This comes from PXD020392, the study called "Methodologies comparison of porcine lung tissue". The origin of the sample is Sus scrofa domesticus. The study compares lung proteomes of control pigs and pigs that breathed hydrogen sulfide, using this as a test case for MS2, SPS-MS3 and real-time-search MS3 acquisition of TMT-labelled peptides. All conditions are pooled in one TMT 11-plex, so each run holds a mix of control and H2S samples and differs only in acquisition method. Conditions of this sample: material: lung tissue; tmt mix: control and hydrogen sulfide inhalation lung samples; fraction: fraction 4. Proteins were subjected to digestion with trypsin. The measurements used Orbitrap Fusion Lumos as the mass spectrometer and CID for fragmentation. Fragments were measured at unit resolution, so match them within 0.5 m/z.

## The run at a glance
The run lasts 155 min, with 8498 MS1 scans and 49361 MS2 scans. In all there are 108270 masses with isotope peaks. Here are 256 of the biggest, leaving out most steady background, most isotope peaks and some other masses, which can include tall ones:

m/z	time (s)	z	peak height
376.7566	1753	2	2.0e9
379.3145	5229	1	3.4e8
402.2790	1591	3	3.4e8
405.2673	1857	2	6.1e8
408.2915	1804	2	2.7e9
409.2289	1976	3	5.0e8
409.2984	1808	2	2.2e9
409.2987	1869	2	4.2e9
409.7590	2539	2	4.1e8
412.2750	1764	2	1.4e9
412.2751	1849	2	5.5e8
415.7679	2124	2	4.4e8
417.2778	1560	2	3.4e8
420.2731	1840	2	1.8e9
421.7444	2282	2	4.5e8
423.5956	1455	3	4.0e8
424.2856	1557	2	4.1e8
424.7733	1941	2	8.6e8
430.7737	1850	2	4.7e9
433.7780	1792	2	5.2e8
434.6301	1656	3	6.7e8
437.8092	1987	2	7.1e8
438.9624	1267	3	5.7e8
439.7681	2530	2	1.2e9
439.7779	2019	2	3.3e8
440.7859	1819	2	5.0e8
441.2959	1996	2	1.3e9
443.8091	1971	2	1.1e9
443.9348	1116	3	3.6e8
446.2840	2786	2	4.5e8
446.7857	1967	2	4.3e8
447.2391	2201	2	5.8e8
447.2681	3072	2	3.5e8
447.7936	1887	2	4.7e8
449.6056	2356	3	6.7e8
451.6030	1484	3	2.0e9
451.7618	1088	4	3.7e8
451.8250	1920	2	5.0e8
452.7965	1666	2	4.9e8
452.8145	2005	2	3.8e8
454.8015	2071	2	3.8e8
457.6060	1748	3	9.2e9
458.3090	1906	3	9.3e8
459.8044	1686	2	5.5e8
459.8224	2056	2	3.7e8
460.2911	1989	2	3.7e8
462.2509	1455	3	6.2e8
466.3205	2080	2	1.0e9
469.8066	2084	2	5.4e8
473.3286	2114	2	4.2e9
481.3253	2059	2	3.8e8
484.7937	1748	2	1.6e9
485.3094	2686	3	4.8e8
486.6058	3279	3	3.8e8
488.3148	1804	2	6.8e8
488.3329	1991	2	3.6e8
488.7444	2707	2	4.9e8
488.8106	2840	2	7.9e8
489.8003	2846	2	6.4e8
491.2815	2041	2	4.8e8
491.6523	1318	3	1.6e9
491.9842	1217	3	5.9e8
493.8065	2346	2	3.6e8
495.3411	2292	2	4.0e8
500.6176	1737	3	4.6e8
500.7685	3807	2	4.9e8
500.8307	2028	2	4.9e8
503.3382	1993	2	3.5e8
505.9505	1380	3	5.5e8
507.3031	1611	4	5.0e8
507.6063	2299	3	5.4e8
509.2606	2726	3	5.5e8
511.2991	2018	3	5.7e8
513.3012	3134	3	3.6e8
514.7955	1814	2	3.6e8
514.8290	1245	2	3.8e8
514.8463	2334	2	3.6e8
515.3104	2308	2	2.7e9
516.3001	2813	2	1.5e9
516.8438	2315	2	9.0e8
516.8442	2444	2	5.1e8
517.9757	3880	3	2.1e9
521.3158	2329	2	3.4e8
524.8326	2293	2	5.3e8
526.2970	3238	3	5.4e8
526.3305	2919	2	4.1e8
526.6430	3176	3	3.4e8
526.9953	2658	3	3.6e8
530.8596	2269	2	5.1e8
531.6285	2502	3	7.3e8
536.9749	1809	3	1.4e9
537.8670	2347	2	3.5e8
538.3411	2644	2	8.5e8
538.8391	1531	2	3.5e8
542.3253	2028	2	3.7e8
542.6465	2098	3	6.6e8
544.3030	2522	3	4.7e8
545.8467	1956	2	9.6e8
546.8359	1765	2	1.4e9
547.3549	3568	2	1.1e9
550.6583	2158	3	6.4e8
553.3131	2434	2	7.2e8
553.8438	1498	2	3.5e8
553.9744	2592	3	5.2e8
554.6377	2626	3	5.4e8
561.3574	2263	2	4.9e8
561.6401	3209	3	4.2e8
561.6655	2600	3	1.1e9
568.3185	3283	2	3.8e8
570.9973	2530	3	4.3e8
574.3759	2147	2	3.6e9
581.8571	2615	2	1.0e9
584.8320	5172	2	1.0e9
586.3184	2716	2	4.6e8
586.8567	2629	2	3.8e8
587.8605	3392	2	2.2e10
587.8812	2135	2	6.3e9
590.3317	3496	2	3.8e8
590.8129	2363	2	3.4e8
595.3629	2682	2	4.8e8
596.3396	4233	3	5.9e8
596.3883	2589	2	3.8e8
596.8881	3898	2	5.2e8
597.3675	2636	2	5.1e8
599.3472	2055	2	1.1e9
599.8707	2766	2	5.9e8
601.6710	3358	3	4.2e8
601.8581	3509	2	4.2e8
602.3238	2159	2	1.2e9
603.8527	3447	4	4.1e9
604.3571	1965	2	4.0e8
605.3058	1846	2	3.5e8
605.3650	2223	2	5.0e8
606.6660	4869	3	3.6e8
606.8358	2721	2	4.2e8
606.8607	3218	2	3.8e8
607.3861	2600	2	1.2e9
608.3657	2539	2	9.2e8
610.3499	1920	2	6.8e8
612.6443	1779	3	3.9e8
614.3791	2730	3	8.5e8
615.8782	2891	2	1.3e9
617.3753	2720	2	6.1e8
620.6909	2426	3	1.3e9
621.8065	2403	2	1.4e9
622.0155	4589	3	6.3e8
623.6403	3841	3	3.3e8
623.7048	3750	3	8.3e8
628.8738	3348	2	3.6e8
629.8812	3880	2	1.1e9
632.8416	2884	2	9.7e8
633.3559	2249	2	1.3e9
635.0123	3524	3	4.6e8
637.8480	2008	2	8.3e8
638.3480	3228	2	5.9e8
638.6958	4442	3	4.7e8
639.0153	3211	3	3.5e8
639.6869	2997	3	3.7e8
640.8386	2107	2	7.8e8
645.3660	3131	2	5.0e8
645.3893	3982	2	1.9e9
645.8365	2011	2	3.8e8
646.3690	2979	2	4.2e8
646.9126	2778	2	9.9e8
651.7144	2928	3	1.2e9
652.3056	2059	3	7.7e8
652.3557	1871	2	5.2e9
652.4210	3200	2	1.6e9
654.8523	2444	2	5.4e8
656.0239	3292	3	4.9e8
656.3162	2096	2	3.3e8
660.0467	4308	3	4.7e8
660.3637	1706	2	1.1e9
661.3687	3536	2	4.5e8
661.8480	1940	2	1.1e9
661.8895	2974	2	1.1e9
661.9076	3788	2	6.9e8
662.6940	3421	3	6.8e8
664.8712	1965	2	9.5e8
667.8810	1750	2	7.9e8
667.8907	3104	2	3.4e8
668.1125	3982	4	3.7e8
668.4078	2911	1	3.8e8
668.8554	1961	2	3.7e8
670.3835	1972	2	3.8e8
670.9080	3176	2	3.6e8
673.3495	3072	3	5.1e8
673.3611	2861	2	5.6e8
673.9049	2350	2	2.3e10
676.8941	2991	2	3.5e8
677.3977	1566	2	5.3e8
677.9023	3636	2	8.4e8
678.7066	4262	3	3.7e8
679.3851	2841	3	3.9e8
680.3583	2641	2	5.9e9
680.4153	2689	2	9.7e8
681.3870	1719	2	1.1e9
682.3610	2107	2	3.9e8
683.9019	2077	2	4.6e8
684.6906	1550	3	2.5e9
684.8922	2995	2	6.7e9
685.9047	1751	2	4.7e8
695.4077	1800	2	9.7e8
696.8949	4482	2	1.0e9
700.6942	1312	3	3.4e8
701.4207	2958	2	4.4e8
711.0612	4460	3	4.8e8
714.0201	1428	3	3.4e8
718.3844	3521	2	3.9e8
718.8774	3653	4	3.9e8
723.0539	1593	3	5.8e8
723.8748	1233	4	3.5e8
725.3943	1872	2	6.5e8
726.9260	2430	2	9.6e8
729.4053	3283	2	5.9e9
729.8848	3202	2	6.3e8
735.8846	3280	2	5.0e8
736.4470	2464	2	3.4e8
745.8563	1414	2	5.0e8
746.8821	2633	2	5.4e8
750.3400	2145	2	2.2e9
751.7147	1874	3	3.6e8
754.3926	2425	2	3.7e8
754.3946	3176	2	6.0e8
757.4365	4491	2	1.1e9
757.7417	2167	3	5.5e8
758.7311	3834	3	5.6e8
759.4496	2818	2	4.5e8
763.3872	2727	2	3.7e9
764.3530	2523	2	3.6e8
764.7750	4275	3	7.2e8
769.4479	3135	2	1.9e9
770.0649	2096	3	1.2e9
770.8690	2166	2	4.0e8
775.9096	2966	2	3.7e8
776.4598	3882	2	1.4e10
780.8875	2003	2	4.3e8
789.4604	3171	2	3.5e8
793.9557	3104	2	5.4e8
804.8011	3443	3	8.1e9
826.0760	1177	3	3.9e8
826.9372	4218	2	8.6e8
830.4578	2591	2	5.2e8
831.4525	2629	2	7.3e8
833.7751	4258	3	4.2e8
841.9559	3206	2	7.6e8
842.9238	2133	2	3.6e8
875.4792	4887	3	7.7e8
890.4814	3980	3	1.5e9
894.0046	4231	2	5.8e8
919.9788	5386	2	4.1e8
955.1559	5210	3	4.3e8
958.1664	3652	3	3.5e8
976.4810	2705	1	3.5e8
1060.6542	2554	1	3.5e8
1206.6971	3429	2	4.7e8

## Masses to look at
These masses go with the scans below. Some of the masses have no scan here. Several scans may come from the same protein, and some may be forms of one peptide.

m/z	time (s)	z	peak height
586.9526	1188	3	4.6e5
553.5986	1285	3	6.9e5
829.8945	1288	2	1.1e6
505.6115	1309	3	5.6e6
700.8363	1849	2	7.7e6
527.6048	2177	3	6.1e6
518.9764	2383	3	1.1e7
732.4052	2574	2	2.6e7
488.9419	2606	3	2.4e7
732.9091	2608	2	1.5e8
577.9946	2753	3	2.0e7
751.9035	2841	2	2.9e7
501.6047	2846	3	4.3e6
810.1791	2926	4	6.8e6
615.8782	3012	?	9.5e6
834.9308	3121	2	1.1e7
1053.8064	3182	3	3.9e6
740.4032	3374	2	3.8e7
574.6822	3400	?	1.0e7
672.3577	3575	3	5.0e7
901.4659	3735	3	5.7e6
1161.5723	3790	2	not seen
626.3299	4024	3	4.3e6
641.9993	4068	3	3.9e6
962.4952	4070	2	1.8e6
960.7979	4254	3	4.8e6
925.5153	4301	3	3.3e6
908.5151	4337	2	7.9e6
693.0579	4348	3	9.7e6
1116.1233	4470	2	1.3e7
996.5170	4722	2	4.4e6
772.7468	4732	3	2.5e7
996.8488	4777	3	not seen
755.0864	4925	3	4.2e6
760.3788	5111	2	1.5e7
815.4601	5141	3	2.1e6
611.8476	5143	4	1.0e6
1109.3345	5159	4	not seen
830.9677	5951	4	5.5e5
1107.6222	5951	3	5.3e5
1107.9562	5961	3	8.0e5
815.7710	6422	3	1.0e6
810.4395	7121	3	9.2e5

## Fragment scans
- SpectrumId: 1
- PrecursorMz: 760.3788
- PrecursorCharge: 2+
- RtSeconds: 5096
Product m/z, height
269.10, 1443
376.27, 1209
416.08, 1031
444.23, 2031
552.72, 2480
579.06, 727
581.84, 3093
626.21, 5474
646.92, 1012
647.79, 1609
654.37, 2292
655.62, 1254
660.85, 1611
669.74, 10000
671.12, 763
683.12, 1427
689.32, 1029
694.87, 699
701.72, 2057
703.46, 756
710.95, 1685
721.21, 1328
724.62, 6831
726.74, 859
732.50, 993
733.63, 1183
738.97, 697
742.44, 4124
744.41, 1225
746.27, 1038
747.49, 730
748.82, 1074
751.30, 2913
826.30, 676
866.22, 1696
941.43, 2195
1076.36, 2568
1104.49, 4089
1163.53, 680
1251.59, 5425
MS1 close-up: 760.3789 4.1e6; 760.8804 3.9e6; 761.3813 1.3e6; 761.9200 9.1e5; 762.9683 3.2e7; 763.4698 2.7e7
Labelled peaks:
269.10: y2
416.08: y3
444.23: b2
579.06: y4
654.37: b4
826.30: b6
866.22: y7
941.43: b7
1076.36: y9
1104.49: b8
1251.59: b9
Hits:
* [TMT6plex]-TLPIDGDYFSY, near certain
Source protein: Aldehyde dehydrogenase, mitochondrial (ALDH2, Q2XQV4)

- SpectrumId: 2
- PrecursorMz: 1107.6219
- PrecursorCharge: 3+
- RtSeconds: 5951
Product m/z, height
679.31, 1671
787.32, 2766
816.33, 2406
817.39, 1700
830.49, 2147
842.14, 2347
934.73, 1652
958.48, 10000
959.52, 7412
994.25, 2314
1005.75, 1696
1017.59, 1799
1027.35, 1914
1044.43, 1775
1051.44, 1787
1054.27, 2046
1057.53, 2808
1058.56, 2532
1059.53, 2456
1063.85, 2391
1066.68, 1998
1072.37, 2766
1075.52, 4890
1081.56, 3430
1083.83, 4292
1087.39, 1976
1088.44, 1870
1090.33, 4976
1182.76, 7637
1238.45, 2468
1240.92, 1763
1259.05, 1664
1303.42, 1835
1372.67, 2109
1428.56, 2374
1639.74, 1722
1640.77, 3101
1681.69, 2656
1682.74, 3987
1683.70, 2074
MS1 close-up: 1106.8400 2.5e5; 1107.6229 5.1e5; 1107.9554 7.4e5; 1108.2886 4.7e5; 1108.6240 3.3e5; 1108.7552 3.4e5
Labelled peaks:
679.31: y4
816.33: y5
830.49: b5
958.48: b6
959.52: b6 M+1
1057.53: y7
1372.67: y10
1639.74: b12
Hits:
* [TMT6plex]-TWVTLQPEQTILPLVDEALQHTTTK[TMT6plex], very likely
Source protein: Laminin subunit alpha-2 (A0A8D1AS40)

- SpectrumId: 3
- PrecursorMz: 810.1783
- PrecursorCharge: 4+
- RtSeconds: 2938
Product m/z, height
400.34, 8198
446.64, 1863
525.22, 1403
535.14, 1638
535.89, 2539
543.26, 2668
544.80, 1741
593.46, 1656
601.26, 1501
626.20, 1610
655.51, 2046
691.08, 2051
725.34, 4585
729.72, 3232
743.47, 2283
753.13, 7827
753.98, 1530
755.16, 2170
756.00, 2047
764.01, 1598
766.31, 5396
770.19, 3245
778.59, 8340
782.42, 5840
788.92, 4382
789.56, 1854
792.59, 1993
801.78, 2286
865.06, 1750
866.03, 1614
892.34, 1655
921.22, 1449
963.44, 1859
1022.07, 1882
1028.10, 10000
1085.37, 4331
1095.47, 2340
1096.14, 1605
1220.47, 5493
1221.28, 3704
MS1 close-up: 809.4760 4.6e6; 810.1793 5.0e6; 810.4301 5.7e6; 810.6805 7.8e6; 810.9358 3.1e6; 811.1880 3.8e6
Labelled peaks:
400.34: b3^2
525.22: b5^2
655.51: b7^2
691.08: b8^2
743.47: y11^2
865.06: y13^2
1022.07: b21^3
1085.37: b15^2
1095.47: y17^2
1220.47: y19^2
Hits:
* [TMT6plex]-K[TMT6plex]PDYSPYAENESVDDLAQQK[TMT6plex]PR, very likely
Source protein: U4/U6.U5 tri-snRNP-associated protein 1 isoform X1 (A0A481CZ23)

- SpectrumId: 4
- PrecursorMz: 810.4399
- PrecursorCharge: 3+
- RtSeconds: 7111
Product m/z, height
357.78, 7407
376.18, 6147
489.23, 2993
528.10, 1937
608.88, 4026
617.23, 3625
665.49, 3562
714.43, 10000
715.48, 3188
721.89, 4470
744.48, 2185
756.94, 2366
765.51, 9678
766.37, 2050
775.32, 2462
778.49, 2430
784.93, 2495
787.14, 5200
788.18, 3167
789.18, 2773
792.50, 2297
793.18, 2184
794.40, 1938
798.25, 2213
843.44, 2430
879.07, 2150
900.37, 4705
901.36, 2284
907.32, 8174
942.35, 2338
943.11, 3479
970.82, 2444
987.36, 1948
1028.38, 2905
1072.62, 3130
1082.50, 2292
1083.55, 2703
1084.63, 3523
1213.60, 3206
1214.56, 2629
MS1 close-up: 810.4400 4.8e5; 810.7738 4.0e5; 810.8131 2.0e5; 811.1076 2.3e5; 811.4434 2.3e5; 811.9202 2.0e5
Labelled peaks:
357.78: y4^2
376.18: y1
489.23: y2
528.10: b5-H2O
608.88: y8^2
617.23: b6 or y3
714.43: y4
715.48: y4 M+1
721.89: y10^2
765.51: y11^2
784.93: b15-H2O^2
843.44: y5
900.37: b9
901.36: b9 M+1
907.32: b17^2 or y14^2
942.35: y15^2
970.82: b18^2
987.36: b10
1082.50: b11-H2O
1083.55: y7-H2O
1213.60: b12
1214.56: b12 M+1
Hits:
* [Acetyl]-MITSAAGIISLLDEEEPQLK[TMT6plex], near certain
Source protein: 26S proteasome non-ATPase regulatory subunit 1 (PSMD1, A0A0B8RTB9)

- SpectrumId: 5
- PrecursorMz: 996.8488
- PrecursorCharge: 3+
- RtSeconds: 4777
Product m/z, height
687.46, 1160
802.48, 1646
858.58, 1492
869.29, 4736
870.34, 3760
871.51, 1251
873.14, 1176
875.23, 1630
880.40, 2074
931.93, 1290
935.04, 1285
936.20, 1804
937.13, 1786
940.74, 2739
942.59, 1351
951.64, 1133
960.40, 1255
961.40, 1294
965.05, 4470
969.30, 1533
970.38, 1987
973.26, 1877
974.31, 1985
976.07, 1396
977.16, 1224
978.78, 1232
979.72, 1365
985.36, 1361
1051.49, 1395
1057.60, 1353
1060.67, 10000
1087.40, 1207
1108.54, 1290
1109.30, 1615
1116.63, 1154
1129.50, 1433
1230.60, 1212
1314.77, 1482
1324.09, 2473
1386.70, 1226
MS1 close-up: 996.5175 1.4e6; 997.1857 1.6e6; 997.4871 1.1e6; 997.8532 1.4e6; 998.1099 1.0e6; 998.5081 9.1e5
Labelled peaks:
802.48: b14^2
869.29: b6
880.40: b16^2
1060.67: y21^2
1108.54: b9
1116.63: y10
1314.77: b24^2 or y26-H2O^2
1324.09: y26^2
Hits:
* [TMT6plex]-LPGAWDPAAHQ[Deamidated]GGDGVLLEGELVDVSR, toss-up
Source protein: Arpin (A0A4X1U1H5), if the peptide is right

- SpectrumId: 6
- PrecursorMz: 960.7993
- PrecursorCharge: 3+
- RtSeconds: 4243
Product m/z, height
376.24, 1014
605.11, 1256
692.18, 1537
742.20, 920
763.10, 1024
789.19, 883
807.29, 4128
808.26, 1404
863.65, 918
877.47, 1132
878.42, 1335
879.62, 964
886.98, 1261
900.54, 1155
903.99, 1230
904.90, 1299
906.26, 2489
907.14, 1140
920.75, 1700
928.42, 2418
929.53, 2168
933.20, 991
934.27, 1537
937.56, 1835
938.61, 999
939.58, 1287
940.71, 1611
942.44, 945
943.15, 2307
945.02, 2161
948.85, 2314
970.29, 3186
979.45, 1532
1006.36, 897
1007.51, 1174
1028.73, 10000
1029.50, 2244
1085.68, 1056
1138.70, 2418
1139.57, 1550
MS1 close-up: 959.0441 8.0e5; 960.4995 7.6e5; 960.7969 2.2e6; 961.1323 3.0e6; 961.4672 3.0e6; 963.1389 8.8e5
Labelled peaks:
376.24: y1
605.11: y4
692.18: y5
789.19: y6-H2O
807.29: y6
808.26: y6 M+1
886.98: b13^2
906.26: y7
907.14: y7 M+1
928.42: b14-H2O^2
937.56: b14^2
1006.36: a7
1007.51: y8
1028.73: b16-H2O^2
1138.70: b18^2
Hits:
* [TMT6plex]-YWPSLASEDTYTETTVDSGGDK[TMT6plex], very likely
Source protein: Nuclear pore complex protein Nup133 (NUP133, A0A5G2QBV2)

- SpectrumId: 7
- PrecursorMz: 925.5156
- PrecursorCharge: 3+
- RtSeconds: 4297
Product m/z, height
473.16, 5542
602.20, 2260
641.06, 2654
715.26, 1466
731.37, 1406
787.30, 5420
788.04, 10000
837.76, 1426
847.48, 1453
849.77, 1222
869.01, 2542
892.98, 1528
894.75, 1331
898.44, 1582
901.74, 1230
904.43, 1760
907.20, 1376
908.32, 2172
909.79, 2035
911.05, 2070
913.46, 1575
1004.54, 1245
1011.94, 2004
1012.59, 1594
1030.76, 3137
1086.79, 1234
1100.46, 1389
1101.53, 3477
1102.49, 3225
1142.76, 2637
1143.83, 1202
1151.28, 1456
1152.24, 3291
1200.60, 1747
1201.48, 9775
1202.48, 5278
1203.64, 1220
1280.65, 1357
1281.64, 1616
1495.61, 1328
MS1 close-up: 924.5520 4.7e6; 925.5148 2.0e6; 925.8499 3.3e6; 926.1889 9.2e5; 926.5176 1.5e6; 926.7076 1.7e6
Labelled peaks:
473.16: y2
602.20: y3
715.26: y4
787.30: y12^2
837.76: y13^2
1030.76: b18^2
1086.79: b19^2
1100.46: b9
1142.76: b20-H2O^2
1151.28: b20^2
1200.60: b21^2
1201.48: b10
1202.48: b10 M+1
1280.65: y9
Hits:
* [TMT6plex]-DPSSGQEVATPPVPQLQVLEPK[TMT6plex], very likely
Source protein: Apoptotic chromatin condensation inducer in the nucleus (ACIN1, A0A8D1QGH8)

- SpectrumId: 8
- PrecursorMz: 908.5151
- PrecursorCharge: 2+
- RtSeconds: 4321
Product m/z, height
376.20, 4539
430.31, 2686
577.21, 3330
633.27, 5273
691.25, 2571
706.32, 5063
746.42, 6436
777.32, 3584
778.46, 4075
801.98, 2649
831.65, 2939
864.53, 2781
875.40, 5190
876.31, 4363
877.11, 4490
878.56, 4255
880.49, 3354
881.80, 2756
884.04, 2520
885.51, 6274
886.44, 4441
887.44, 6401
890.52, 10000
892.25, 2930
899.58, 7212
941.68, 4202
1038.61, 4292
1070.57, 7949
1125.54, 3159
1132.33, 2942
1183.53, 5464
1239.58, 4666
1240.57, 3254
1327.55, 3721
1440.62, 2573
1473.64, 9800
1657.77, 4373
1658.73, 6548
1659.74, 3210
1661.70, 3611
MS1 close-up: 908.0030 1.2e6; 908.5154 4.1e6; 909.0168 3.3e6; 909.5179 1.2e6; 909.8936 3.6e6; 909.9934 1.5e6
Labelled peaks:
376.20: y1
430.31: b2
577.21: b3
633.27: y4
691.25: b4
746.42: y5
778.46: b5
875.40: y6
899.58: precursor-H2O^2
1038.61: y7
1070.57: b7
1125.54: y8
1183.53: b8
1239.58: y9
1327.55: b10
1440.62: b11
1473.64: y11
Hits:
* [TMT6plex]-ISFNSYELGSLK[TMT6plex], near certain
Source protein: Protein kinase C delta type (PRKCD, A0A0B8RZ89)

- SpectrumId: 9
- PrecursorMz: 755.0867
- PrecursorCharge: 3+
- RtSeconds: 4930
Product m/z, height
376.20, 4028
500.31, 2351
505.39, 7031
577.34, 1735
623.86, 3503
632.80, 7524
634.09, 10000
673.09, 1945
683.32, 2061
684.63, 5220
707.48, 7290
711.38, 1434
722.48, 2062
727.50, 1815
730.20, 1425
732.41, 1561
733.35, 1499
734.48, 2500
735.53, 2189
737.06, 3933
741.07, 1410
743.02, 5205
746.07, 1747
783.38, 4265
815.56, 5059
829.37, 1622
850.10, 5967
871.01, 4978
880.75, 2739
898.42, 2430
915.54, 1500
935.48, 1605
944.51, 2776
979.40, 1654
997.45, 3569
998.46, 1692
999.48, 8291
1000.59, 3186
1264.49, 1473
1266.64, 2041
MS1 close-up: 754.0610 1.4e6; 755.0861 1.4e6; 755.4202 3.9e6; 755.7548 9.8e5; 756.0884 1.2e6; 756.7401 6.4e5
Labelled peaks:
376.20: y1
500.31: b7^2
505.39: y2
577.34: b9^2
632.80: y9^2
634.09: b10^2 or y3
683.32: y10^2
707.48: b11^2
741.07: y11^2
783.38: b5
815.56: b13^2
871.01: b14-H2O^2
898.42: b6
935.48: b15-H2O^2
944.51: b15^2
979.40: y6-H2O
997.45: y6
998.46: y6 M+1
999.48: b7
1000.59: b7 M+1
1264.49: y9
1266.64: b10
Hits:
* [TMT6plex]-ELLVVDTPGLFDTEEK[TMT6plex], near certain
Source protein: GTPase, IMAP family member 7 (GIMAP7, A0A8D0ML81)

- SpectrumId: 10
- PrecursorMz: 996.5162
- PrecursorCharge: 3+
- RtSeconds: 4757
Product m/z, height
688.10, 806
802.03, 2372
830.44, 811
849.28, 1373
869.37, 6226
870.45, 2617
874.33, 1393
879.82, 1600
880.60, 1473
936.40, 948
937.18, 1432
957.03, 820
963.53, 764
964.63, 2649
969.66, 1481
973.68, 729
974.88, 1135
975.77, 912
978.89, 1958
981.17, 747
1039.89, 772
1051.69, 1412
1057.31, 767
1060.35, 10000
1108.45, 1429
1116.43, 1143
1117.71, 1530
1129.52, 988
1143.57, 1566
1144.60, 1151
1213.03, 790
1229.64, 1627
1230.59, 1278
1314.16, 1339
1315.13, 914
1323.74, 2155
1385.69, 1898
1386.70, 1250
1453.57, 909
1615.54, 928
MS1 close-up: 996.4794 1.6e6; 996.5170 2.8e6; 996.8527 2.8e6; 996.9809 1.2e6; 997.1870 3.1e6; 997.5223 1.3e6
Labelled peaks:
802.03: b14^2
830.44: b15^2
869.37: b6
870.45: b6 M+1
874.33: y8
879.82: b16^2
936.40: b17^2
1057.31: b19^2
1060.35: y21^2
1108.45: b9 or y22-H2O^2
1116.43: y10
1117.71: y22^2
1229.64: y11
1230.59: y11 M+1
1314.16: b24^2 or y26-H2O^2
1385.69: y13
1386.70: y13 M+1
Hits:
* [TMT6plex]-LPGAWDPAAHQGGDGVLLEGELVDVSR, very likely
Source protein: Arpin (A0A4X1U1H5)

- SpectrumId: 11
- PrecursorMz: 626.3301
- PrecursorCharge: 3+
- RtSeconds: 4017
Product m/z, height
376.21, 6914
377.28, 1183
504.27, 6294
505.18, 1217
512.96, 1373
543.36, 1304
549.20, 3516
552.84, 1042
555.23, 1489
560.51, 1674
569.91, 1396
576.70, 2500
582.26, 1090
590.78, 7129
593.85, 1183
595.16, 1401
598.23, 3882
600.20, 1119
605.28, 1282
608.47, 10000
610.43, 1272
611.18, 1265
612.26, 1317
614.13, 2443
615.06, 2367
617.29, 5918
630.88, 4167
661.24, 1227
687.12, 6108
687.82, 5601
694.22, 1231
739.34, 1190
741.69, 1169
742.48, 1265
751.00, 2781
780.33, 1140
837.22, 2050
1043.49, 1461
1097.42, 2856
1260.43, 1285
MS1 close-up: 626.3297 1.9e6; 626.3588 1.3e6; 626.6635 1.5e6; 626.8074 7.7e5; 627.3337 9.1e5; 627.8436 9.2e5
Labelled peaks:
376.21: y1
377.28: y1 M+1
504.27: y2
505.18: y2 M+1
549.20: b7^2
576.70: y7-NH3^2 or y7-H2O^2
595.16: b3
600.20: y3-NH3
617.29: y3
630.88: b8^2
687.12: b9^2
742.48: b10-H2O^2 or y10^2
780.33: y4
837.22: b5
1097.42: b7
1260.43: b8
Hits:
* [TMT6plex]-YDSLEMEYLQK[TMT6plex], near certain
Source protein: Nuclear pore complex protein Nup133 (NUP133, A0A5G2QBV2)

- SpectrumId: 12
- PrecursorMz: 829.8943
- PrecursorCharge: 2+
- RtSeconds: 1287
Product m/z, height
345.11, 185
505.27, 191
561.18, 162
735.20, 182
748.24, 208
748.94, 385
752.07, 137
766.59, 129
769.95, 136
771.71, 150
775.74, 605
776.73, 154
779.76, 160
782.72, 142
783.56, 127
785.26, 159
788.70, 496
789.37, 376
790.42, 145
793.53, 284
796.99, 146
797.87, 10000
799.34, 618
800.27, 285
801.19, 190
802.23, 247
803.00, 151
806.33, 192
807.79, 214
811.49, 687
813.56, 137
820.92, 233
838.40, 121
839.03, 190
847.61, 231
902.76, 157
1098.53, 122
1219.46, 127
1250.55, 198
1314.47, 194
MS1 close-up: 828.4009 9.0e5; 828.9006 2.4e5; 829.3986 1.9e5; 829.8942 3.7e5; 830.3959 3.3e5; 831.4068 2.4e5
Labelled peaks:
505.27: y2
820.92: precursor-H2O^2
Hits:
* [TMT6plex]-DSESM[Oxidation]ETEEK[TMT6plex], very likely
Source protein: 26S proteasome non-ATPase regulatory subunit 1 (PSMD1, A0A0B8RTB9)

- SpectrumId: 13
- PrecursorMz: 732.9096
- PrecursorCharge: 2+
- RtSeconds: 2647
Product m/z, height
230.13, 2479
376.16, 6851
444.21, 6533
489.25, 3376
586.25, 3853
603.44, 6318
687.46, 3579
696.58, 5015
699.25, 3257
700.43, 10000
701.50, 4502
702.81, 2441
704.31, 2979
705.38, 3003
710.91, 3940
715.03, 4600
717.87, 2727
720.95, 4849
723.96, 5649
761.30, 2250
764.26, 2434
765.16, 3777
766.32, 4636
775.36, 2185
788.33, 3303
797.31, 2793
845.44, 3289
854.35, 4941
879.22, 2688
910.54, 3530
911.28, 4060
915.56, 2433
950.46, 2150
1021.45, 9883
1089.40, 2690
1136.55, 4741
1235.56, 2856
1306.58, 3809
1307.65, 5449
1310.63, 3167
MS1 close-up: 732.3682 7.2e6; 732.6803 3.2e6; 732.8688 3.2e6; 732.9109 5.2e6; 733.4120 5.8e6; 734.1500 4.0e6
Labelled peaks:
376.16: y1
444.21: b2
586.25: b4
699.25: b5
723.96: precursor-H2O^2
766.32: y4
879.22: y5
950.46: y6
1021.45: y7
1089.40: b8
1136.55: y8
Hits:
* [TMT6plex]-VDAALC[Carbamidomethyl]TEK[TMT6plex], near certain
Source protein: Hemopexin (A0A480SUR1)

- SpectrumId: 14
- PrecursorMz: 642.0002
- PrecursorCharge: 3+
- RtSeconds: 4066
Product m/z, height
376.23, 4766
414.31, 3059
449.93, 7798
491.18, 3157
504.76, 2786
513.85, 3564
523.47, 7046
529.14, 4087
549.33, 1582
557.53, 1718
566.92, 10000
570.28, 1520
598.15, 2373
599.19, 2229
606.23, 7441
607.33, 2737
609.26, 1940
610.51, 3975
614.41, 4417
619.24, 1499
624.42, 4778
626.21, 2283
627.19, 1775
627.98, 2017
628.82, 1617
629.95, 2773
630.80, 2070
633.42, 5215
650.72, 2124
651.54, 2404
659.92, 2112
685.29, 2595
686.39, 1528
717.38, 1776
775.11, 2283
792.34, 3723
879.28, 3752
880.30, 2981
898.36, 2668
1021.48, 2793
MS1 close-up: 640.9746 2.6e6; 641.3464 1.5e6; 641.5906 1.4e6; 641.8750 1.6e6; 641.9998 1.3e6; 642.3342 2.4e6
Labelled peaks:
376.23: y1
414.31: b7^2
449.93: b8^2
491.18: y2
513.85: y6^2
523.47: b9^2
549.33: y7^2
566.92: b10^2
606.23: y3
607.33: y3 M+1
650.72: b11-H2O^2
659.92: b11^2
717.38: b12^2
775.11: b13^2
792.34: y4
879.28: y5
898.36: b8
Hits:
* [TMT6plex]-GPSAVDAAFSWDDK[TMT6plex], near certain
Source protein: Hemopexin (A0A480SUR1)

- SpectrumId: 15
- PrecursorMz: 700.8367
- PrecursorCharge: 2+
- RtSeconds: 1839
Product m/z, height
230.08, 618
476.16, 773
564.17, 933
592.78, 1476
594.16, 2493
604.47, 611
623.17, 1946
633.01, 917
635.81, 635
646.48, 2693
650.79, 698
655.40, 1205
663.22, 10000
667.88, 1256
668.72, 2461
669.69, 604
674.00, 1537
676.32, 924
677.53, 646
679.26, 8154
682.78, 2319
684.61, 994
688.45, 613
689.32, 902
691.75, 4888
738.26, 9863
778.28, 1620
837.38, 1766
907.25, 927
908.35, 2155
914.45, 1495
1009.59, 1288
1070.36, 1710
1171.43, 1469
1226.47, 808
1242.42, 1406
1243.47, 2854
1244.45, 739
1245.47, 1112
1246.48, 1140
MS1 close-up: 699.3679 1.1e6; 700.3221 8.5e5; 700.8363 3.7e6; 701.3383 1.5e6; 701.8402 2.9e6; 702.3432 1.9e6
Labelled peaks:
564.17: y5
623.17: b3
663.22: y6
691.75: precursor-H2O^2
738.26: b4
778.28: y7
837.38: b5
907.25: y8
908.35: b6
1070.36: y9
1226.47: b9
Hits:
* [TMT6plex]-TYEDVATGC[Carbamidomethyl]R, near certain
Source protein: Laminin subunit beta-3 (A0A8D0PQX7)

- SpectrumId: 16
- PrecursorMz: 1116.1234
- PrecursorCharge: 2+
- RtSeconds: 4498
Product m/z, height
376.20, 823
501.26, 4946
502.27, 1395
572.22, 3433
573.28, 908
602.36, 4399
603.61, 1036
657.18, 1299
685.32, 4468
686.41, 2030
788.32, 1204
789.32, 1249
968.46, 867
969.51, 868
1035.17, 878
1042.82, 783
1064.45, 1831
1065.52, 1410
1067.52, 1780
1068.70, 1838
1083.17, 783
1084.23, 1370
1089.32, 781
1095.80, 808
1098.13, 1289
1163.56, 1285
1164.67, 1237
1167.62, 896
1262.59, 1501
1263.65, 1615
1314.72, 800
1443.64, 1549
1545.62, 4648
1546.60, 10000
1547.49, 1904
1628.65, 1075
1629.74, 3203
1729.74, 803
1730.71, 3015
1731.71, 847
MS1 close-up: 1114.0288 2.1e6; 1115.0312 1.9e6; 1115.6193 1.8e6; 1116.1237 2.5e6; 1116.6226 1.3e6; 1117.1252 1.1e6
Labelled peaks:
376.20: y1
501.26: b3
502.27: b3 M+1
572.22: b4
573.28: b4 M+1
602.36: y3
685.32: b5
686.41: b5 M+1
788.32: y5
968.46: b8
1064.45: y7
1065.52: y7 M+1
1067.52: b9
1163.56: y8
1262.59: y9
1545.62: y12
1628.65: b14
1729.74: y14
Hits:
* [TMT6plex]-VGDAIPSVVVFEGEPEK[TMT6plex] with an M+1 precursor, near certain
Source protein: Peroxiredoxin-5 (PRDX5, A0A8D0VPF4)

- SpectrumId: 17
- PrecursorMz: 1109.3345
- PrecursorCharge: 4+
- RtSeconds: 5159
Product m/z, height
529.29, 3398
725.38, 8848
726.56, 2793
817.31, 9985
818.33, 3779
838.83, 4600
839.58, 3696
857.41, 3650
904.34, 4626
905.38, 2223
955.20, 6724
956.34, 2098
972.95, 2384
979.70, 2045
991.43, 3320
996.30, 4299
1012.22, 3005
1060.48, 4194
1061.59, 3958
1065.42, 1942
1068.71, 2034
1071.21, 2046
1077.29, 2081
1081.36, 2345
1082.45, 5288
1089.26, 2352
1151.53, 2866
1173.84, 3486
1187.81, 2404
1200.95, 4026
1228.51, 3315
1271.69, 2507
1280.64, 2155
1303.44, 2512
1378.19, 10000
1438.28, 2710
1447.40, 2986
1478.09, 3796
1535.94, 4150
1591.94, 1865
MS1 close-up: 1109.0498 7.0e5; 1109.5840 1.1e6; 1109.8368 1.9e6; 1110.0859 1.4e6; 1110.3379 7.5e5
Labelled peaks:
529.29: b3
725.38: b5
726.56: b5 M+1
817.31: y6
818.33: y6 M+1
838.83: b12^2
904.34: y7
905.38: y7 M+1
972.95: b15^2
991.43: y8
1082.45: y19^2
1151.53: y9
1228.51: b20^2
1378.19: b23^2
1478.09: b25^2
1591.94: b27^2
Hits:
* [TMT6plex]-EGIPVPPPDTSK[TMT6plex]PLGPDDAIDALSLDLTC[Carbamidomethyl]SSPTADGK[TMT6plex], very likely
Source protein: Calpastatin (CAST, P12675)

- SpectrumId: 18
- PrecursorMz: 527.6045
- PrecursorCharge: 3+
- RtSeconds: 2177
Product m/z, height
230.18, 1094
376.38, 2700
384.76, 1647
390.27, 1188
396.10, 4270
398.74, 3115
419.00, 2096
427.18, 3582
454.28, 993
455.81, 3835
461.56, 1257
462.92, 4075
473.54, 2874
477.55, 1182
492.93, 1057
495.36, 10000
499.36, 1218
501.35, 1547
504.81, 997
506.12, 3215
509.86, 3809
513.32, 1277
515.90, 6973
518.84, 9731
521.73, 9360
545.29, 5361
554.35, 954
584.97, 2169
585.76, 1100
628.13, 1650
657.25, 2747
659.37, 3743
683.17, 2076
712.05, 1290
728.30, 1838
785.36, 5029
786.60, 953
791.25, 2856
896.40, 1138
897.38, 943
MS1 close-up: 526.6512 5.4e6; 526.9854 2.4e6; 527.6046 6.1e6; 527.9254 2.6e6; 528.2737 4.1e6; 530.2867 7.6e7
Labelled peaks:
398.74: b5^2
427.18: b6^2
461.56: y8^2
462.92: b7^2
513.32: b8^2
518.84: y9^2
521.73: precursor-H2O^3
545.29: b3
657.25: y5
659.37: b4
728.30: y6
785.36: y7
Hits:
* [TMT6plex]-LSDNHGATYAFR, near certain
Source protein: Hemopexin (A0A480SUR1)

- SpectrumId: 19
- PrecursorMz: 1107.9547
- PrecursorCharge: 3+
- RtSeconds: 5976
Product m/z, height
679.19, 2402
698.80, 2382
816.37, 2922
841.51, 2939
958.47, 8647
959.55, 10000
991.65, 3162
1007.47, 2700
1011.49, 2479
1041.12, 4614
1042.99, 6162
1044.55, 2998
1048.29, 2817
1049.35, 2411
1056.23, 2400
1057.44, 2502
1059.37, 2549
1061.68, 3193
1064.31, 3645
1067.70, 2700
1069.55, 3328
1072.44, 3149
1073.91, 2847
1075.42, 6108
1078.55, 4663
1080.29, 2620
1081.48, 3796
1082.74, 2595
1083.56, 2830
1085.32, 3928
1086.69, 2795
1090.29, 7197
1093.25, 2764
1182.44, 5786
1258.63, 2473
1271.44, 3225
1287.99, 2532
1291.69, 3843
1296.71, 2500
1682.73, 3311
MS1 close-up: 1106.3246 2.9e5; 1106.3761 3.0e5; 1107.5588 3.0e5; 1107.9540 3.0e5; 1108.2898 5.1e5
Labelled peaks:
679.19: y4
816.37: y5
841.51: y13^2
958.47: b6
1057.44: y7
1069.55: y17^2
1182.44: y19^2
Hits:
* [TMT6plex]-TWVTLQPEQTILPLVDEALQHTTTK[TMT6plex] with an M+1 precursor, very likely
Source protein: Laminin subunit alpha-2 (A0A8D1AS40)

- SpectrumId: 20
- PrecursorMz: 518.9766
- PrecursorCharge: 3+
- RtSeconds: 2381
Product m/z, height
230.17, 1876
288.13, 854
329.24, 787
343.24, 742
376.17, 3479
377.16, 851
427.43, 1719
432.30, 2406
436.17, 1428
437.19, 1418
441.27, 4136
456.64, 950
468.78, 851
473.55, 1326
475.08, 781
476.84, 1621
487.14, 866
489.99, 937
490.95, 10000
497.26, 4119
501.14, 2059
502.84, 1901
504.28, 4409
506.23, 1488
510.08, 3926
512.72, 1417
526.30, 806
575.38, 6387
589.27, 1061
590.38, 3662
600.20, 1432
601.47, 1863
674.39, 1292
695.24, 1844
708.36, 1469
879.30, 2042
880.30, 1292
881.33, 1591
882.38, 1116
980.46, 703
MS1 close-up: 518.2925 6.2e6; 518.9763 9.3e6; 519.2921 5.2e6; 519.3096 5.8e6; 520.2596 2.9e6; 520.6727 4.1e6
Labelled peaks:
288.13: y3^2
376.17: y1
377.16: y1 M+1
432.30: b5-H2O^2
441.27: b5^2
487.14: y2-NH3
490.95: b6^2
504.28: y2
526.30: b7^2
575.38: y3
590.38: b8^2
674.39: y4
695.24: b4
881.33: b5
882.38: b5 M+1
980.46: b6
Hits:
* [TMT6plex]-HINTWVAQK[TMT6plex], near certain
Source protein: Serpin B6 (SERPINB6, A0A286ZRF3)

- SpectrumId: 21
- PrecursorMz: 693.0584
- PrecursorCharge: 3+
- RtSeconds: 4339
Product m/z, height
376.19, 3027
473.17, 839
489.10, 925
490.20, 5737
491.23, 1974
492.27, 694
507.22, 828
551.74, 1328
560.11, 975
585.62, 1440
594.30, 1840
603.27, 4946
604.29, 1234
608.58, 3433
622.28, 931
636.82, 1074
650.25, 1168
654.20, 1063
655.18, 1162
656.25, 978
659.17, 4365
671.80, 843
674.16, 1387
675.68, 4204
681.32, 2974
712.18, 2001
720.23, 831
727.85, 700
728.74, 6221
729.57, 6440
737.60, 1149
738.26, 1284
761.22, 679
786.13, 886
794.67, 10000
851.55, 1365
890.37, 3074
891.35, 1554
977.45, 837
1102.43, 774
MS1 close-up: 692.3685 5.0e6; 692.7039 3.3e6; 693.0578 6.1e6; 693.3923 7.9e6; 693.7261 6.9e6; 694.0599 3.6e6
Labelled peaks:
376.19: y1
473.17: y2-NH3
490.20: y2
491.23: y2 M+1
551.74: b8^2
594.30: y9^2
603.27: y3
604.29: y3 M+1
608.58: b9^2
659.17: b10^2
728.74: b12-H2O^2
738.26: b12^2
761.22: y5
794.67: b13^2
851.55: b14^2
890.37: b6
891.35: b6 M+1
1102.43: b8
Hits:
* [TMT6plex]-LEM[Oxidation]ASLPDLTSAINK[TMT6plex], near certain
Source protein: Laminin subunit beta-3 (A0A8D0PQX7)

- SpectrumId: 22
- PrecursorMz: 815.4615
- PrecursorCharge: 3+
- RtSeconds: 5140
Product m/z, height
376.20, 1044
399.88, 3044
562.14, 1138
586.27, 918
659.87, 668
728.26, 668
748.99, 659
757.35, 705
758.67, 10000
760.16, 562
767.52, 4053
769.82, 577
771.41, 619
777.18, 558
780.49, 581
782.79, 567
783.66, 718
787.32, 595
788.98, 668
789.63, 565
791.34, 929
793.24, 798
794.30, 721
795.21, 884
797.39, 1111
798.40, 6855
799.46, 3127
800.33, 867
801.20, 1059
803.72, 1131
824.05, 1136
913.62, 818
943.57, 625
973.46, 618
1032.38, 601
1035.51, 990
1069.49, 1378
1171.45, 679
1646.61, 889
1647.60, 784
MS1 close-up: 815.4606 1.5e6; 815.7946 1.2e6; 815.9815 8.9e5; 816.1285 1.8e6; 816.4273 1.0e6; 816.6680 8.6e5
Labelled peaks:
376.20: y1
399.88: y5^2
586.27: b4 or b9^2
659.87: b10^2
758.67: b12-H2O^2
767.52: b12^2
780.49: y5-H2O
797.39: b6-NH3
798.40: y5
799.46: y5 M+1
824.05: b13^2
943.57: b7
1035.51: b17^2
1171.45: b9
1646.61: b13
1647.60: b13 M+1
Hits:
* [TMT6plex]-SGLVVEEDLFNTLPPEVK[TMT6plex], very likely
Source protein: Volume-regulated anion channel subunit LRRC8A (A0A480XC03)

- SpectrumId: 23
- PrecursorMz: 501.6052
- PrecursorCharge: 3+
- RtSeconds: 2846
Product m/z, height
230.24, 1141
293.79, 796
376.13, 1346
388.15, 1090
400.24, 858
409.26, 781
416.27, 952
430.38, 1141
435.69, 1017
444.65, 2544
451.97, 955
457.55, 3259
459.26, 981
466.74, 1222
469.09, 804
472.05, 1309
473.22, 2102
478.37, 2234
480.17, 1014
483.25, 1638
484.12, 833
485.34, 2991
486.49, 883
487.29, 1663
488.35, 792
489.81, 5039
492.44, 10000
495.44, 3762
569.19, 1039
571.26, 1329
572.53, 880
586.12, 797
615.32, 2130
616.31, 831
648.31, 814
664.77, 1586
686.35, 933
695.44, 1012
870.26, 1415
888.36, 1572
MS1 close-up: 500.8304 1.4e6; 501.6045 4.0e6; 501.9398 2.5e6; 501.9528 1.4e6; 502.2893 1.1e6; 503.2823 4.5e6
Labelled peaks:
388.15: y3
400.24: y7-H2O^2
409.26: y7^2
435.69: b6-H2O^2
444.65: b6^2
457.55: y8-H2O^2
466.74: y8^2
492.44: b7-H2O^2
495.44: precursor-H2O^3
571.26: b3
615.32: y5
616.31: y5 M+1
664.77: b10^2
686.35: b4
888.36: b6
Hits:
* [TMT6plex]-ELVDDSINNVR, near certain
Source protein: Protein-L-isoaspartate(D-aspartate) O-methyltransferase (PCMT1, P80895)

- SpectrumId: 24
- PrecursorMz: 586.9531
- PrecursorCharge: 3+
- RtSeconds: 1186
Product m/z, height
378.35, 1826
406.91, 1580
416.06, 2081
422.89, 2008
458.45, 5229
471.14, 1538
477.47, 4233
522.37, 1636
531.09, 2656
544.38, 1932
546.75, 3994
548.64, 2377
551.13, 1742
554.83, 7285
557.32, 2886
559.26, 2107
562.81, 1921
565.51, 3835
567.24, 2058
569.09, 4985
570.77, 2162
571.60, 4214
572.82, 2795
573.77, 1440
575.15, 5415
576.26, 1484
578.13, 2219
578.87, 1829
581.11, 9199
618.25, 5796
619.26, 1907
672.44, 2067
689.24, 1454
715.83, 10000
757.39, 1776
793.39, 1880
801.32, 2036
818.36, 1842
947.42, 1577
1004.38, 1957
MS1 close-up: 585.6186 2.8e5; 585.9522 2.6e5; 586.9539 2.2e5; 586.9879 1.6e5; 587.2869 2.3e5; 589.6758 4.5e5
Labelled peaks:
378.35: y7^2
406.91: y8^2
416.06: y4
471.14: y9^2
531.09: y5 or b3
571.60: y11^2 or b9^2
581.11: precursor-H2O^3
618.25: y6 or b4
672.44: b11^2
689.24: b5
757.39: b13^2
818.36: b6
947.42: b7
1004.38: b8
Hits:
* [TMT6plex]-ETASAEEGHSDGLAR, near certain
Source protein: RING-type E3 ubiquitin transferase (PJA1, A0A8D0W657)

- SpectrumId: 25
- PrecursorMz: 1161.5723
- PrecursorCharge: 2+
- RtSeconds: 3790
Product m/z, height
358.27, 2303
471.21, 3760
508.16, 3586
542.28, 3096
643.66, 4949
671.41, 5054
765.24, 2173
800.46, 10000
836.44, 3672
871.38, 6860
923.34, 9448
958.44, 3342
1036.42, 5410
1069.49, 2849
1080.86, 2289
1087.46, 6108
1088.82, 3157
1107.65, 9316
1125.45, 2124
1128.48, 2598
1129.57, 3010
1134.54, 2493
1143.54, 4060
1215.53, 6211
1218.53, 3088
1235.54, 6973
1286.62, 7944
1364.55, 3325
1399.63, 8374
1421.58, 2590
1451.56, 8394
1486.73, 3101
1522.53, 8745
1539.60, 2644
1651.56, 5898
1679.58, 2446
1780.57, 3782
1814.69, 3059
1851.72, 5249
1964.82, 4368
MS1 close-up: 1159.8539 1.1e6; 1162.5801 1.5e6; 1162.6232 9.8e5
Labelled peaks:
358.27: b1
471.21: b2
508.16: y4
542.28: b3
671.41: b4
765.24: y6
800.46: b5
836.44: y7
871.38: b6
923.34: y8
958.44: b7
1036.42: y9
1069.49: b8-H2O
1087.46: b8
1107.65: y10
1215.53: b9
1235.54: y11
1286.62: b10
1364.55: y12
1399.63: b11
1451.56: y13
1486.73: b12
1522.53: y14
1539.60: b13-H2O
1651.56: y15
1780.57: y16
1814.69: b15
1851.72: y17
1964.82: y18
Hits:
* [TMT6plex]-QLAEEASEQALSAQEGFER, near certain
Source protein: Laminin subunit beta-3 (A0A8D0PQX7)

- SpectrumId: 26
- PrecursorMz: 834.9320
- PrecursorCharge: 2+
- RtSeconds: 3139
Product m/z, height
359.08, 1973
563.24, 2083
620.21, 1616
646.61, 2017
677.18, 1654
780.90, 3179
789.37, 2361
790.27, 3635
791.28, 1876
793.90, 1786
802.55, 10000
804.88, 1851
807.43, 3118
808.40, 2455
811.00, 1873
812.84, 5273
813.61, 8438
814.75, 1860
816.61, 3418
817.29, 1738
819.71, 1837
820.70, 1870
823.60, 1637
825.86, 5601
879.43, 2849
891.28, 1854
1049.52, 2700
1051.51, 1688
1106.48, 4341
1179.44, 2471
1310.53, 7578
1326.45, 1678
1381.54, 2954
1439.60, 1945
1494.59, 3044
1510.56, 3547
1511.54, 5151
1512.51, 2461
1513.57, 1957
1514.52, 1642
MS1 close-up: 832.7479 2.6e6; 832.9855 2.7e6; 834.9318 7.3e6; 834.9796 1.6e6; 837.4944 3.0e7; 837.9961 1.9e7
Labelled peaks:
359.08: y3 or b1
563.24: b3
620.21: b4
677.18: b5
790.27: b6
791.28: b6 M+1
825.86: precursor-H2O^2
879.43: y8
891.28: b7
1049.52: y10
1051.51: b8
1106.48: y11
1310.53: y13
1381.54: b12
1494.59: b13
Hits:
* [TMT6plex]-EGFGGLTC[Carbamidomethyl]STAAIR, near certain
Source protein: Laminin subunit beta-3 (A0A8D0PQX7)

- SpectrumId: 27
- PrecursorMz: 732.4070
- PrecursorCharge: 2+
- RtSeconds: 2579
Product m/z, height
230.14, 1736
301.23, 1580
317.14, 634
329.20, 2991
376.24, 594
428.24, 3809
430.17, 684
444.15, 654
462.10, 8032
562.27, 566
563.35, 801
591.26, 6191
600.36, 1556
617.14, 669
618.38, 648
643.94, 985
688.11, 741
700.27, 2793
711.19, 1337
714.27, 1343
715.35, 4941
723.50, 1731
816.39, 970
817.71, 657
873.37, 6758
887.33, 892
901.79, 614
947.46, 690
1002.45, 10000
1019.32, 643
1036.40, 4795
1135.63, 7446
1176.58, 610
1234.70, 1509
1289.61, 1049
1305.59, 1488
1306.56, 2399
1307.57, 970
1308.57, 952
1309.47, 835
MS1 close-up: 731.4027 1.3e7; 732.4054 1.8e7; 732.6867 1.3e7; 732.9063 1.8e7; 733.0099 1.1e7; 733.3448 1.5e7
Labelled peaks:
301.23: a1
329.20: b1
428.24: b2
444.15: y4-H2O
462.10: y4
563.35: a3
591.26: b3
723.50: precursor-H2O^2
816.39: b5
873.37: y8
887.33: b6
1002.45: b7
1019.32: y9-NH3
1036.40: y9
1135.63: y10
1176.58: b9
1289.61: b10
Hits:
* [TMT6plex]-VVYPQADSSLR, near certain
Source protein: Nuclear pore complex protein Nup133 (NUP133, A0A5G2QBV2)

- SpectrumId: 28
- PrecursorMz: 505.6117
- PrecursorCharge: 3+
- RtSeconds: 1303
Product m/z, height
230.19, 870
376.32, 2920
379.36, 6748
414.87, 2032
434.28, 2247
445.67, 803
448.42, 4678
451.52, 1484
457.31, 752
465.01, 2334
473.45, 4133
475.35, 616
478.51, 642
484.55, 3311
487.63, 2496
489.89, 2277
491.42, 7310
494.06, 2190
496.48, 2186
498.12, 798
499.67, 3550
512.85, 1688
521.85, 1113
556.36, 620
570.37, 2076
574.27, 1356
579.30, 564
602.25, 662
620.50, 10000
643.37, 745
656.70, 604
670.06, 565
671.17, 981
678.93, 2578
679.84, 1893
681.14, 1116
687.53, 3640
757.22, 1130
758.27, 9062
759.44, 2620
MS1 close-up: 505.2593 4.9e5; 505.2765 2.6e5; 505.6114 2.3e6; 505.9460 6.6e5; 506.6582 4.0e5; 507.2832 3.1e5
Labelled peaks:
376.32: y1
379.36: y4^2
414.87: y5^2
448.42: b6^2
473.45: b2
491.42: y2
499.67: precursor-H2O^3
512.85: b7^2 or y7-H2O^2
521.85: y7^2
556.36: b3-H2O
570.37: b8^2
574.27: b3
620.50: y3
687.53: b4
Hits:
* [TMT6plex]-NETIAHEDK[TMT6plex], near certain
Source protein: Nuclear pore complex protein Nup133 (NUP133, A0A5G2QBV2)

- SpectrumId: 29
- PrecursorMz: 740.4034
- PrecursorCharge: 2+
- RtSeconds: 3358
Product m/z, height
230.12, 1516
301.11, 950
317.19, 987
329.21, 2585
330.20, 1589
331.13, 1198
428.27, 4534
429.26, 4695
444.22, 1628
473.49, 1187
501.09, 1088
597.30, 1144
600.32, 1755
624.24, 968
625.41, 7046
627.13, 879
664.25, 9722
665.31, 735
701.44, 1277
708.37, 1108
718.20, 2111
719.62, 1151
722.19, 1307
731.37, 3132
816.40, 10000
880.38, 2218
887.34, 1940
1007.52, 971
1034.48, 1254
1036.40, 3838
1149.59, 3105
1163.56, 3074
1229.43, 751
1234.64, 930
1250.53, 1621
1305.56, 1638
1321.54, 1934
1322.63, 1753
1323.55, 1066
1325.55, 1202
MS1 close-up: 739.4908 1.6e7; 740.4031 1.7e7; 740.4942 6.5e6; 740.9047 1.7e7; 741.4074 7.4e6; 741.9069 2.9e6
Labelled peaks:
317.19: y3
331.13: b1
444.22: b2
600.32: b4
664.25: y6
665.31: y6 M+1
701.44: b5
731.37: precursor-H2O^2
816.40: b6
880.38: y8
887.34: b7
1034.48: b8
1036.40: y10
1149.59: y11
1163.56: b9
1234.64: b10
1305.56: b11
Hits:
* [TMT6plex]-TLGVTDAFEAAR, near certain
Source protein: Serpin B6 (SERPINB6, A0A286ZRF3)

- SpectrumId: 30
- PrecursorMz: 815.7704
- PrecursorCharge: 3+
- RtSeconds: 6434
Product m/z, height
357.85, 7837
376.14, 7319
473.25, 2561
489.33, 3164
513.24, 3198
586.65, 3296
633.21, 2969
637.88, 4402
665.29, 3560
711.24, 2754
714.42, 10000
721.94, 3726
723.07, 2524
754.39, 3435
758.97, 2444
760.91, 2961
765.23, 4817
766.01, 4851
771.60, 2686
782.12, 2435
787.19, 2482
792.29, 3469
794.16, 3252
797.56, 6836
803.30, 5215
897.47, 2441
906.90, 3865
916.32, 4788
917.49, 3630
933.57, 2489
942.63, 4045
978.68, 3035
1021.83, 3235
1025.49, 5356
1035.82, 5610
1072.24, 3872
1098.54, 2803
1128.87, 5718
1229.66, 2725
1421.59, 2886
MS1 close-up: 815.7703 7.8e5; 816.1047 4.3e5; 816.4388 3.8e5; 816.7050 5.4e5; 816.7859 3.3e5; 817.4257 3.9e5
Compared with scan 4, this peptide measures about 15.99 Da heavier. The peaks in common include scan 4's y2, y4, y4^2, y10^2, y11^2 and y15^2. Moved by the same mass: that scan's b9 to 916.32, b12 to 1229.66.
Labelled peaks:
357.85: y4^2
376.14: y1 or a3
473.25: b4-H2O
489.33: y2
633.21: b6
665.29: y9^2
714.42: y4
721.94: y10^2
765.23: y11^2
803.30: b8
906.90: y14^2
916.32: b9
933.57: y15-H2O^2
942.63: y15^2
1021.83: y17^2
1035.82: b19^2
1072.24: y18^2
1098.54: b11-H2O
1128.87: y19^2
1229.66: b12
Hits:
* [Acetyl]-M[Oxidation]ITSAAGIISLLDEEEPQLK[TMT6plex], near certain
Source protein: 26S proteasome non-ATPase regulatory subunit 1 (PSMD1, A0A0B8RTB9)

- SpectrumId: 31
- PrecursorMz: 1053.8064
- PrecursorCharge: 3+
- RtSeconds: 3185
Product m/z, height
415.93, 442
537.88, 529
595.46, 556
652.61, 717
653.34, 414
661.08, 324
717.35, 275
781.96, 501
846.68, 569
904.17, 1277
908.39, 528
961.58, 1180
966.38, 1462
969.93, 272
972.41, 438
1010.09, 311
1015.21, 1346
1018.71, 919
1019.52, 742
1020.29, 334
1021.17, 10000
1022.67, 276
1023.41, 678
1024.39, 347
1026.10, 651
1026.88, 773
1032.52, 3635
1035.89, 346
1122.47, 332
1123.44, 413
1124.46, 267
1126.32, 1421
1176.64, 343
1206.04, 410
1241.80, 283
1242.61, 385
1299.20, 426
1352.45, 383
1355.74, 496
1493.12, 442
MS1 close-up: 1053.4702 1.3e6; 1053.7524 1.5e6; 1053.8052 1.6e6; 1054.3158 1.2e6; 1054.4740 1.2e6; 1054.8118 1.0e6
Labelled peaks:
415.93: b3^2
537.88: b5^2
595.46: b6^2
717.35: b8^2
781.96: b9^2
846.68: b10^2
904.17: b11^2
908.39: y7
961.58: b12^2
1010.09: b13-H2O^2
1018.71: b13^2
1023.41: y8
1024.39: y8 M+1
1122.47: y9
1126.32: b15^2
1176.64: b16^2
1352.45: y11
Hits:
* [TMT6plex]-QK[TMT6plex]DEDDDEEEDDDVDTMLIM[Oxidation]QR with an M+1 precursor, likely
* [TMT6plex]-QK[TMT6plex]DEDDDEEEDDDVDTM[Oxidation]LIMQR with an M+1 precursor, long shot
Source protein: Afadin (AFDN, A0A286ZM64)

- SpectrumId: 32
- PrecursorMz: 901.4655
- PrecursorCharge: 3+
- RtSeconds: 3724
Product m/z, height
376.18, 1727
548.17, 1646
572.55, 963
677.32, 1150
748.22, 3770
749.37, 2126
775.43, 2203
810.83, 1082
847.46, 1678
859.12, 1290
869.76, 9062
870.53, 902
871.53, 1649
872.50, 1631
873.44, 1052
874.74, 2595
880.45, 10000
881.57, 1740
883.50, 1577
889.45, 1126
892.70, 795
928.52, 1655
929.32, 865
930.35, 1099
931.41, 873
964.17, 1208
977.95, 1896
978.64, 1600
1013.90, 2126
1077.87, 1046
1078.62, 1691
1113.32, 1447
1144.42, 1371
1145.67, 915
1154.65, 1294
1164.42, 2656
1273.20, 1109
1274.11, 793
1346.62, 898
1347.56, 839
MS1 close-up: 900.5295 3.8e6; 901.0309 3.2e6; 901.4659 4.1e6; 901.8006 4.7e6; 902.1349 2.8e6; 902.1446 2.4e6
Labelled peaks:
376.18: y1
548.17: y3
677.32: y4
748.22: y5
749.37: y5 M+1
775.43: b5
847.46: y6
859.12: y14^2
871.53: b6-H2O
889.45: b6
928.52: b15^2
977.95: b16^2
1013.90: y17^2 or b17^2
1077.87: b18^2
1113.32: y19^2
1144.42: y8
1164.42: b20^2
1346.62: b11
1347.56: b11 M+1
Hits:
* [TMT6plex]-TFPTVNPSTGDVIC[Carbamidomethyl]HVAEGDK[TMT6plex], near certain
Source protein: Aldehyde dehydrogenase, mitochondrial (ALDH2, Q2XQV4)

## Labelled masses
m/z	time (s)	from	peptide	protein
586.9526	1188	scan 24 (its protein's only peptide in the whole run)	[TMT6plex]-ETASAEEGHSDGLAR	PJA1 (rests on one peptide)
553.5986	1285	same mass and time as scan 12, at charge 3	[TMT6plex]-DSESM[Oxidation]ETEEK[TMT6plex]	PSMD1
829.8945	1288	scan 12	[TMT6plex]-DSESM[Oxidation]ETEEK[TMT6plex]	PSMD1
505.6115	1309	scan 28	[TMT6plex]-NETIAHEDK[TMT6plex]	NUP133
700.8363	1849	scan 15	[TMT6plex]-TYEDVATGC[Carbamidomethyl]R	Laminin subunit beta-3 (A0A8D0PQX7)
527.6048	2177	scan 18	[TMT6plex]-LSDNHGATYAFR	Hemopexin (A0A480SUR1)
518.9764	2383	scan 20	[TMT6plex]-HINTWVAQK[TMT6plex]	SERPINB6
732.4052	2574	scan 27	[TMT6plex]-VVYPQADSSLR	NUP133
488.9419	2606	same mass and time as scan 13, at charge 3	[TMT6plex]-VDAALC[Carbamidomethyl]TEK[TMT6plex]	Hemopexin (A0A480SUR1)
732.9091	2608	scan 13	[TMT6plex]-VDAALC[Carbamidomethyl]TEK[TMT6plex]	Hemopexin (A0A480SUR1)
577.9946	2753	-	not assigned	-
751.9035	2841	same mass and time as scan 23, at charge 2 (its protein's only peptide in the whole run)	[TMT6plex]-ELVDDSINNVR	PCMT1 (rests on one peptide)
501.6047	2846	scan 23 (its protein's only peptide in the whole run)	[TMT6plex]-ELVDDSINNVR	PCMT1 (rests on one peptide)
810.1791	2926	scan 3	[TMT6plex]-K[TMT6plex]PDYSPYAENESVDDLAQQK[TMT6plex]PR	U4/U6.U5 tri-snRNP-associated protein 1 isoform X1 (A0A481CZ23)
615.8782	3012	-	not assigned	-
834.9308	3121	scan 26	[TMT6plex]-EGFGGLTC[Carbamidomethyl]STAAIR	Laminin subunit beta-3 (A0A8D0PQX7)
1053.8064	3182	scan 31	[TMT6plex]-QK[TMT6plex]DEDDDEEEDDDVDTMLIM[Oxidation]QR with an M+1 precursor (site uncertain)	AFDN
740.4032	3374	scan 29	[TMT6plex]-TLGVTDAFEAAR	SERPINB6
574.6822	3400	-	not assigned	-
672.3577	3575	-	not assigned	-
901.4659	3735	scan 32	[TMT6plex]-TFPTVNPSTGDVIC[Carbamidomethyl]HVAEGDK[TMT6plex]	ALDH2
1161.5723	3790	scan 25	[TMT6plex]-QLAEEASEQALSAQEGFER	Laminin subunit beta-3 (A0A8D0PQX7)
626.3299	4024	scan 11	[TMT6plex]-YDSLEMEYLQK[TMT6plex]	NUP133
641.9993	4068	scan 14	[TMT6plex]-GPSAVDAAFSWDDK[TMT6plex]	Hemopexin (A0A480SUR1)
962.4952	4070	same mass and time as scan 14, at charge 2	[TMT6plex]-GPSAVDAAFSWDDK[TMT6plex]	Hemopexin (A0A480SUR1)
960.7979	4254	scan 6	[TMT6plex]-YWPSLASEDTYTETTVDSGGDK[TMT6plex]	NUP133
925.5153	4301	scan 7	[TMT6plex]-DPSSGQEVATPPVPQLQVLEPK[TMT6plex]	ACIN1
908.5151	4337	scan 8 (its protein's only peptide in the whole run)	[TMT6plex]-ISFNSYELGSLK[TMT6plex]	PRKCD (rests on one peptide)
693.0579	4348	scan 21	[TMT6plex]-LEM[Oxidation]ASLPDLTSAINK[TMT6plex]	Laminin subunit beta-3 (A0A8D0PQX7)
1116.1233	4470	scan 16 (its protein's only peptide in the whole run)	[TMT6plex]-VGDAIPSVVVFEGEPEK[TMT6plex] with an M+1 precursor	PRDX5 (rests on one peptide)
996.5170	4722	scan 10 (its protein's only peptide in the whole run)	[TMT6plex]-LPGAWDPAAHQGGDGVLLEGELVDVSR	Arpin (A0A4X1U1H5) (rests on one peptide)
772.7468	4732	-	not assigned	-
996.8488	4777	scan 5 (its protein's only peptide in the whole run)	[TMT6plex]-LPGAWDPAAHQ[Deamidated]GGDGVLLEGELVDVSR (only a guess)	Arpin (A0A4X1U1H5), if the peptide is right (rests on one peptide)
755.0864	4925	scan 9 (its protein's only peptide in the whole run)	[TMT6plex]-ELLVVDTPGLFDTEEK[TMT6plex]	GIMAP7 (rests on one peptide)
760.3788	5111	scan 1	[TMT6plex]-TLPIDGDYFSY	ALDH2
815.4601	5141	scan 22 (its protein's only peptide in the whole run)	[TMT6plex]-SGLVVEEDLFNTLPPEVK[TMT6plex]	Volume-regulated anion channel subunit LRRC8A (A0A480XC03) (rests on one peptide)
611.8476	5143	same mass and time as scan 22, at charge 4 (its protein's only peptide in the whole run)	[TMT6plex]-SGLVVEEDLFNTLPPEVK[TMT6plex]	Volume-regulated anion channel subunit LRRC8A (A0A480XC03) (rests on one peptide)
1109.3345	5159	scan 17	[TMT6plex]-EGIPVPPPDTSK[TMT6plex]PLGPDDAIDALSLDLTC[Carbamidomethyl]SSPTADGK[TMT6plex]	CAST
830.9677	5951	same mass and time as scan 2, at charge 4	[TMT6plex]-TWVTLQPEQTILPLVDEALQHTTTK[TMT6plex]	Laminin subunit alpha-2 (A0A8D1AS40)
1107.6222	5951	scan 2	[TMT6plex]-TWVTLQPEQTILPLVDEALQHTTTK[TMT6plex]	Laminin subunit alpha-2 (A0A8D1AS40)
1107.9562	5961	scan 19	[TMT6plex]-TWVTLQPEQTILPLVDEALQHTTTK[TMT6plex] with an M+1 precursor	Laminin subunit alpha-2 (A0A8D1AS40)
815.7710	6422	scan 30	[Acetyl]-M[Oxidation]ITSAAGIISLLDEEEPQLK[TMT6plex]	PSMD1
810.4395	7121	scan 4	[Acetyl]-MITSAAGIISLLDEEEPQLK[TMT6plex]	PSMD1

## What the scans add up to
- Scans 1 and 32: 2 peptides of Aldehyde dehydrogenase, mitochondrial (ALDH2, Q2XQV4). These scans cover residues 57-77 and 164-174 of its 521 residues.
- Scans 4, 12 and 30: 2 peptides of 26S proteasome non-ATPase regulatory subunit 1 (PSMD1, A0A0B8RTB9). These scans cover residues 1-20 and 293-302 of its 953 residues.
- Scans 6, 11, 27 and 28: 4 peptides of Nuclear pore complex protein Nup133 (NUP133, A0A5G2QBV2). These scans cover residues 186-207, 515-523, 797-807 and 841-851 of its 1165 residues.
- Scans 13, 14 and 18: 3 peptides of Hemopexin (A0A480SUR1). These scans cover residues 129-140, 166-179 and 265-273 of its 328 residues.
- Scans 15, 21, 25 and 26: 4 peptides of Laminin subunit beta-3 (A0A8D0PQX7). These scans cover residues 505-518, 524-533, 773-787 and 1063-1081 of its 1173 residues.
- Scans 20 and 29: 2 peptides of Serpin B6 (SERPINB6, A0A286ZRF3). These scans cover residues 158-166 and 313-324 of its 402 residues.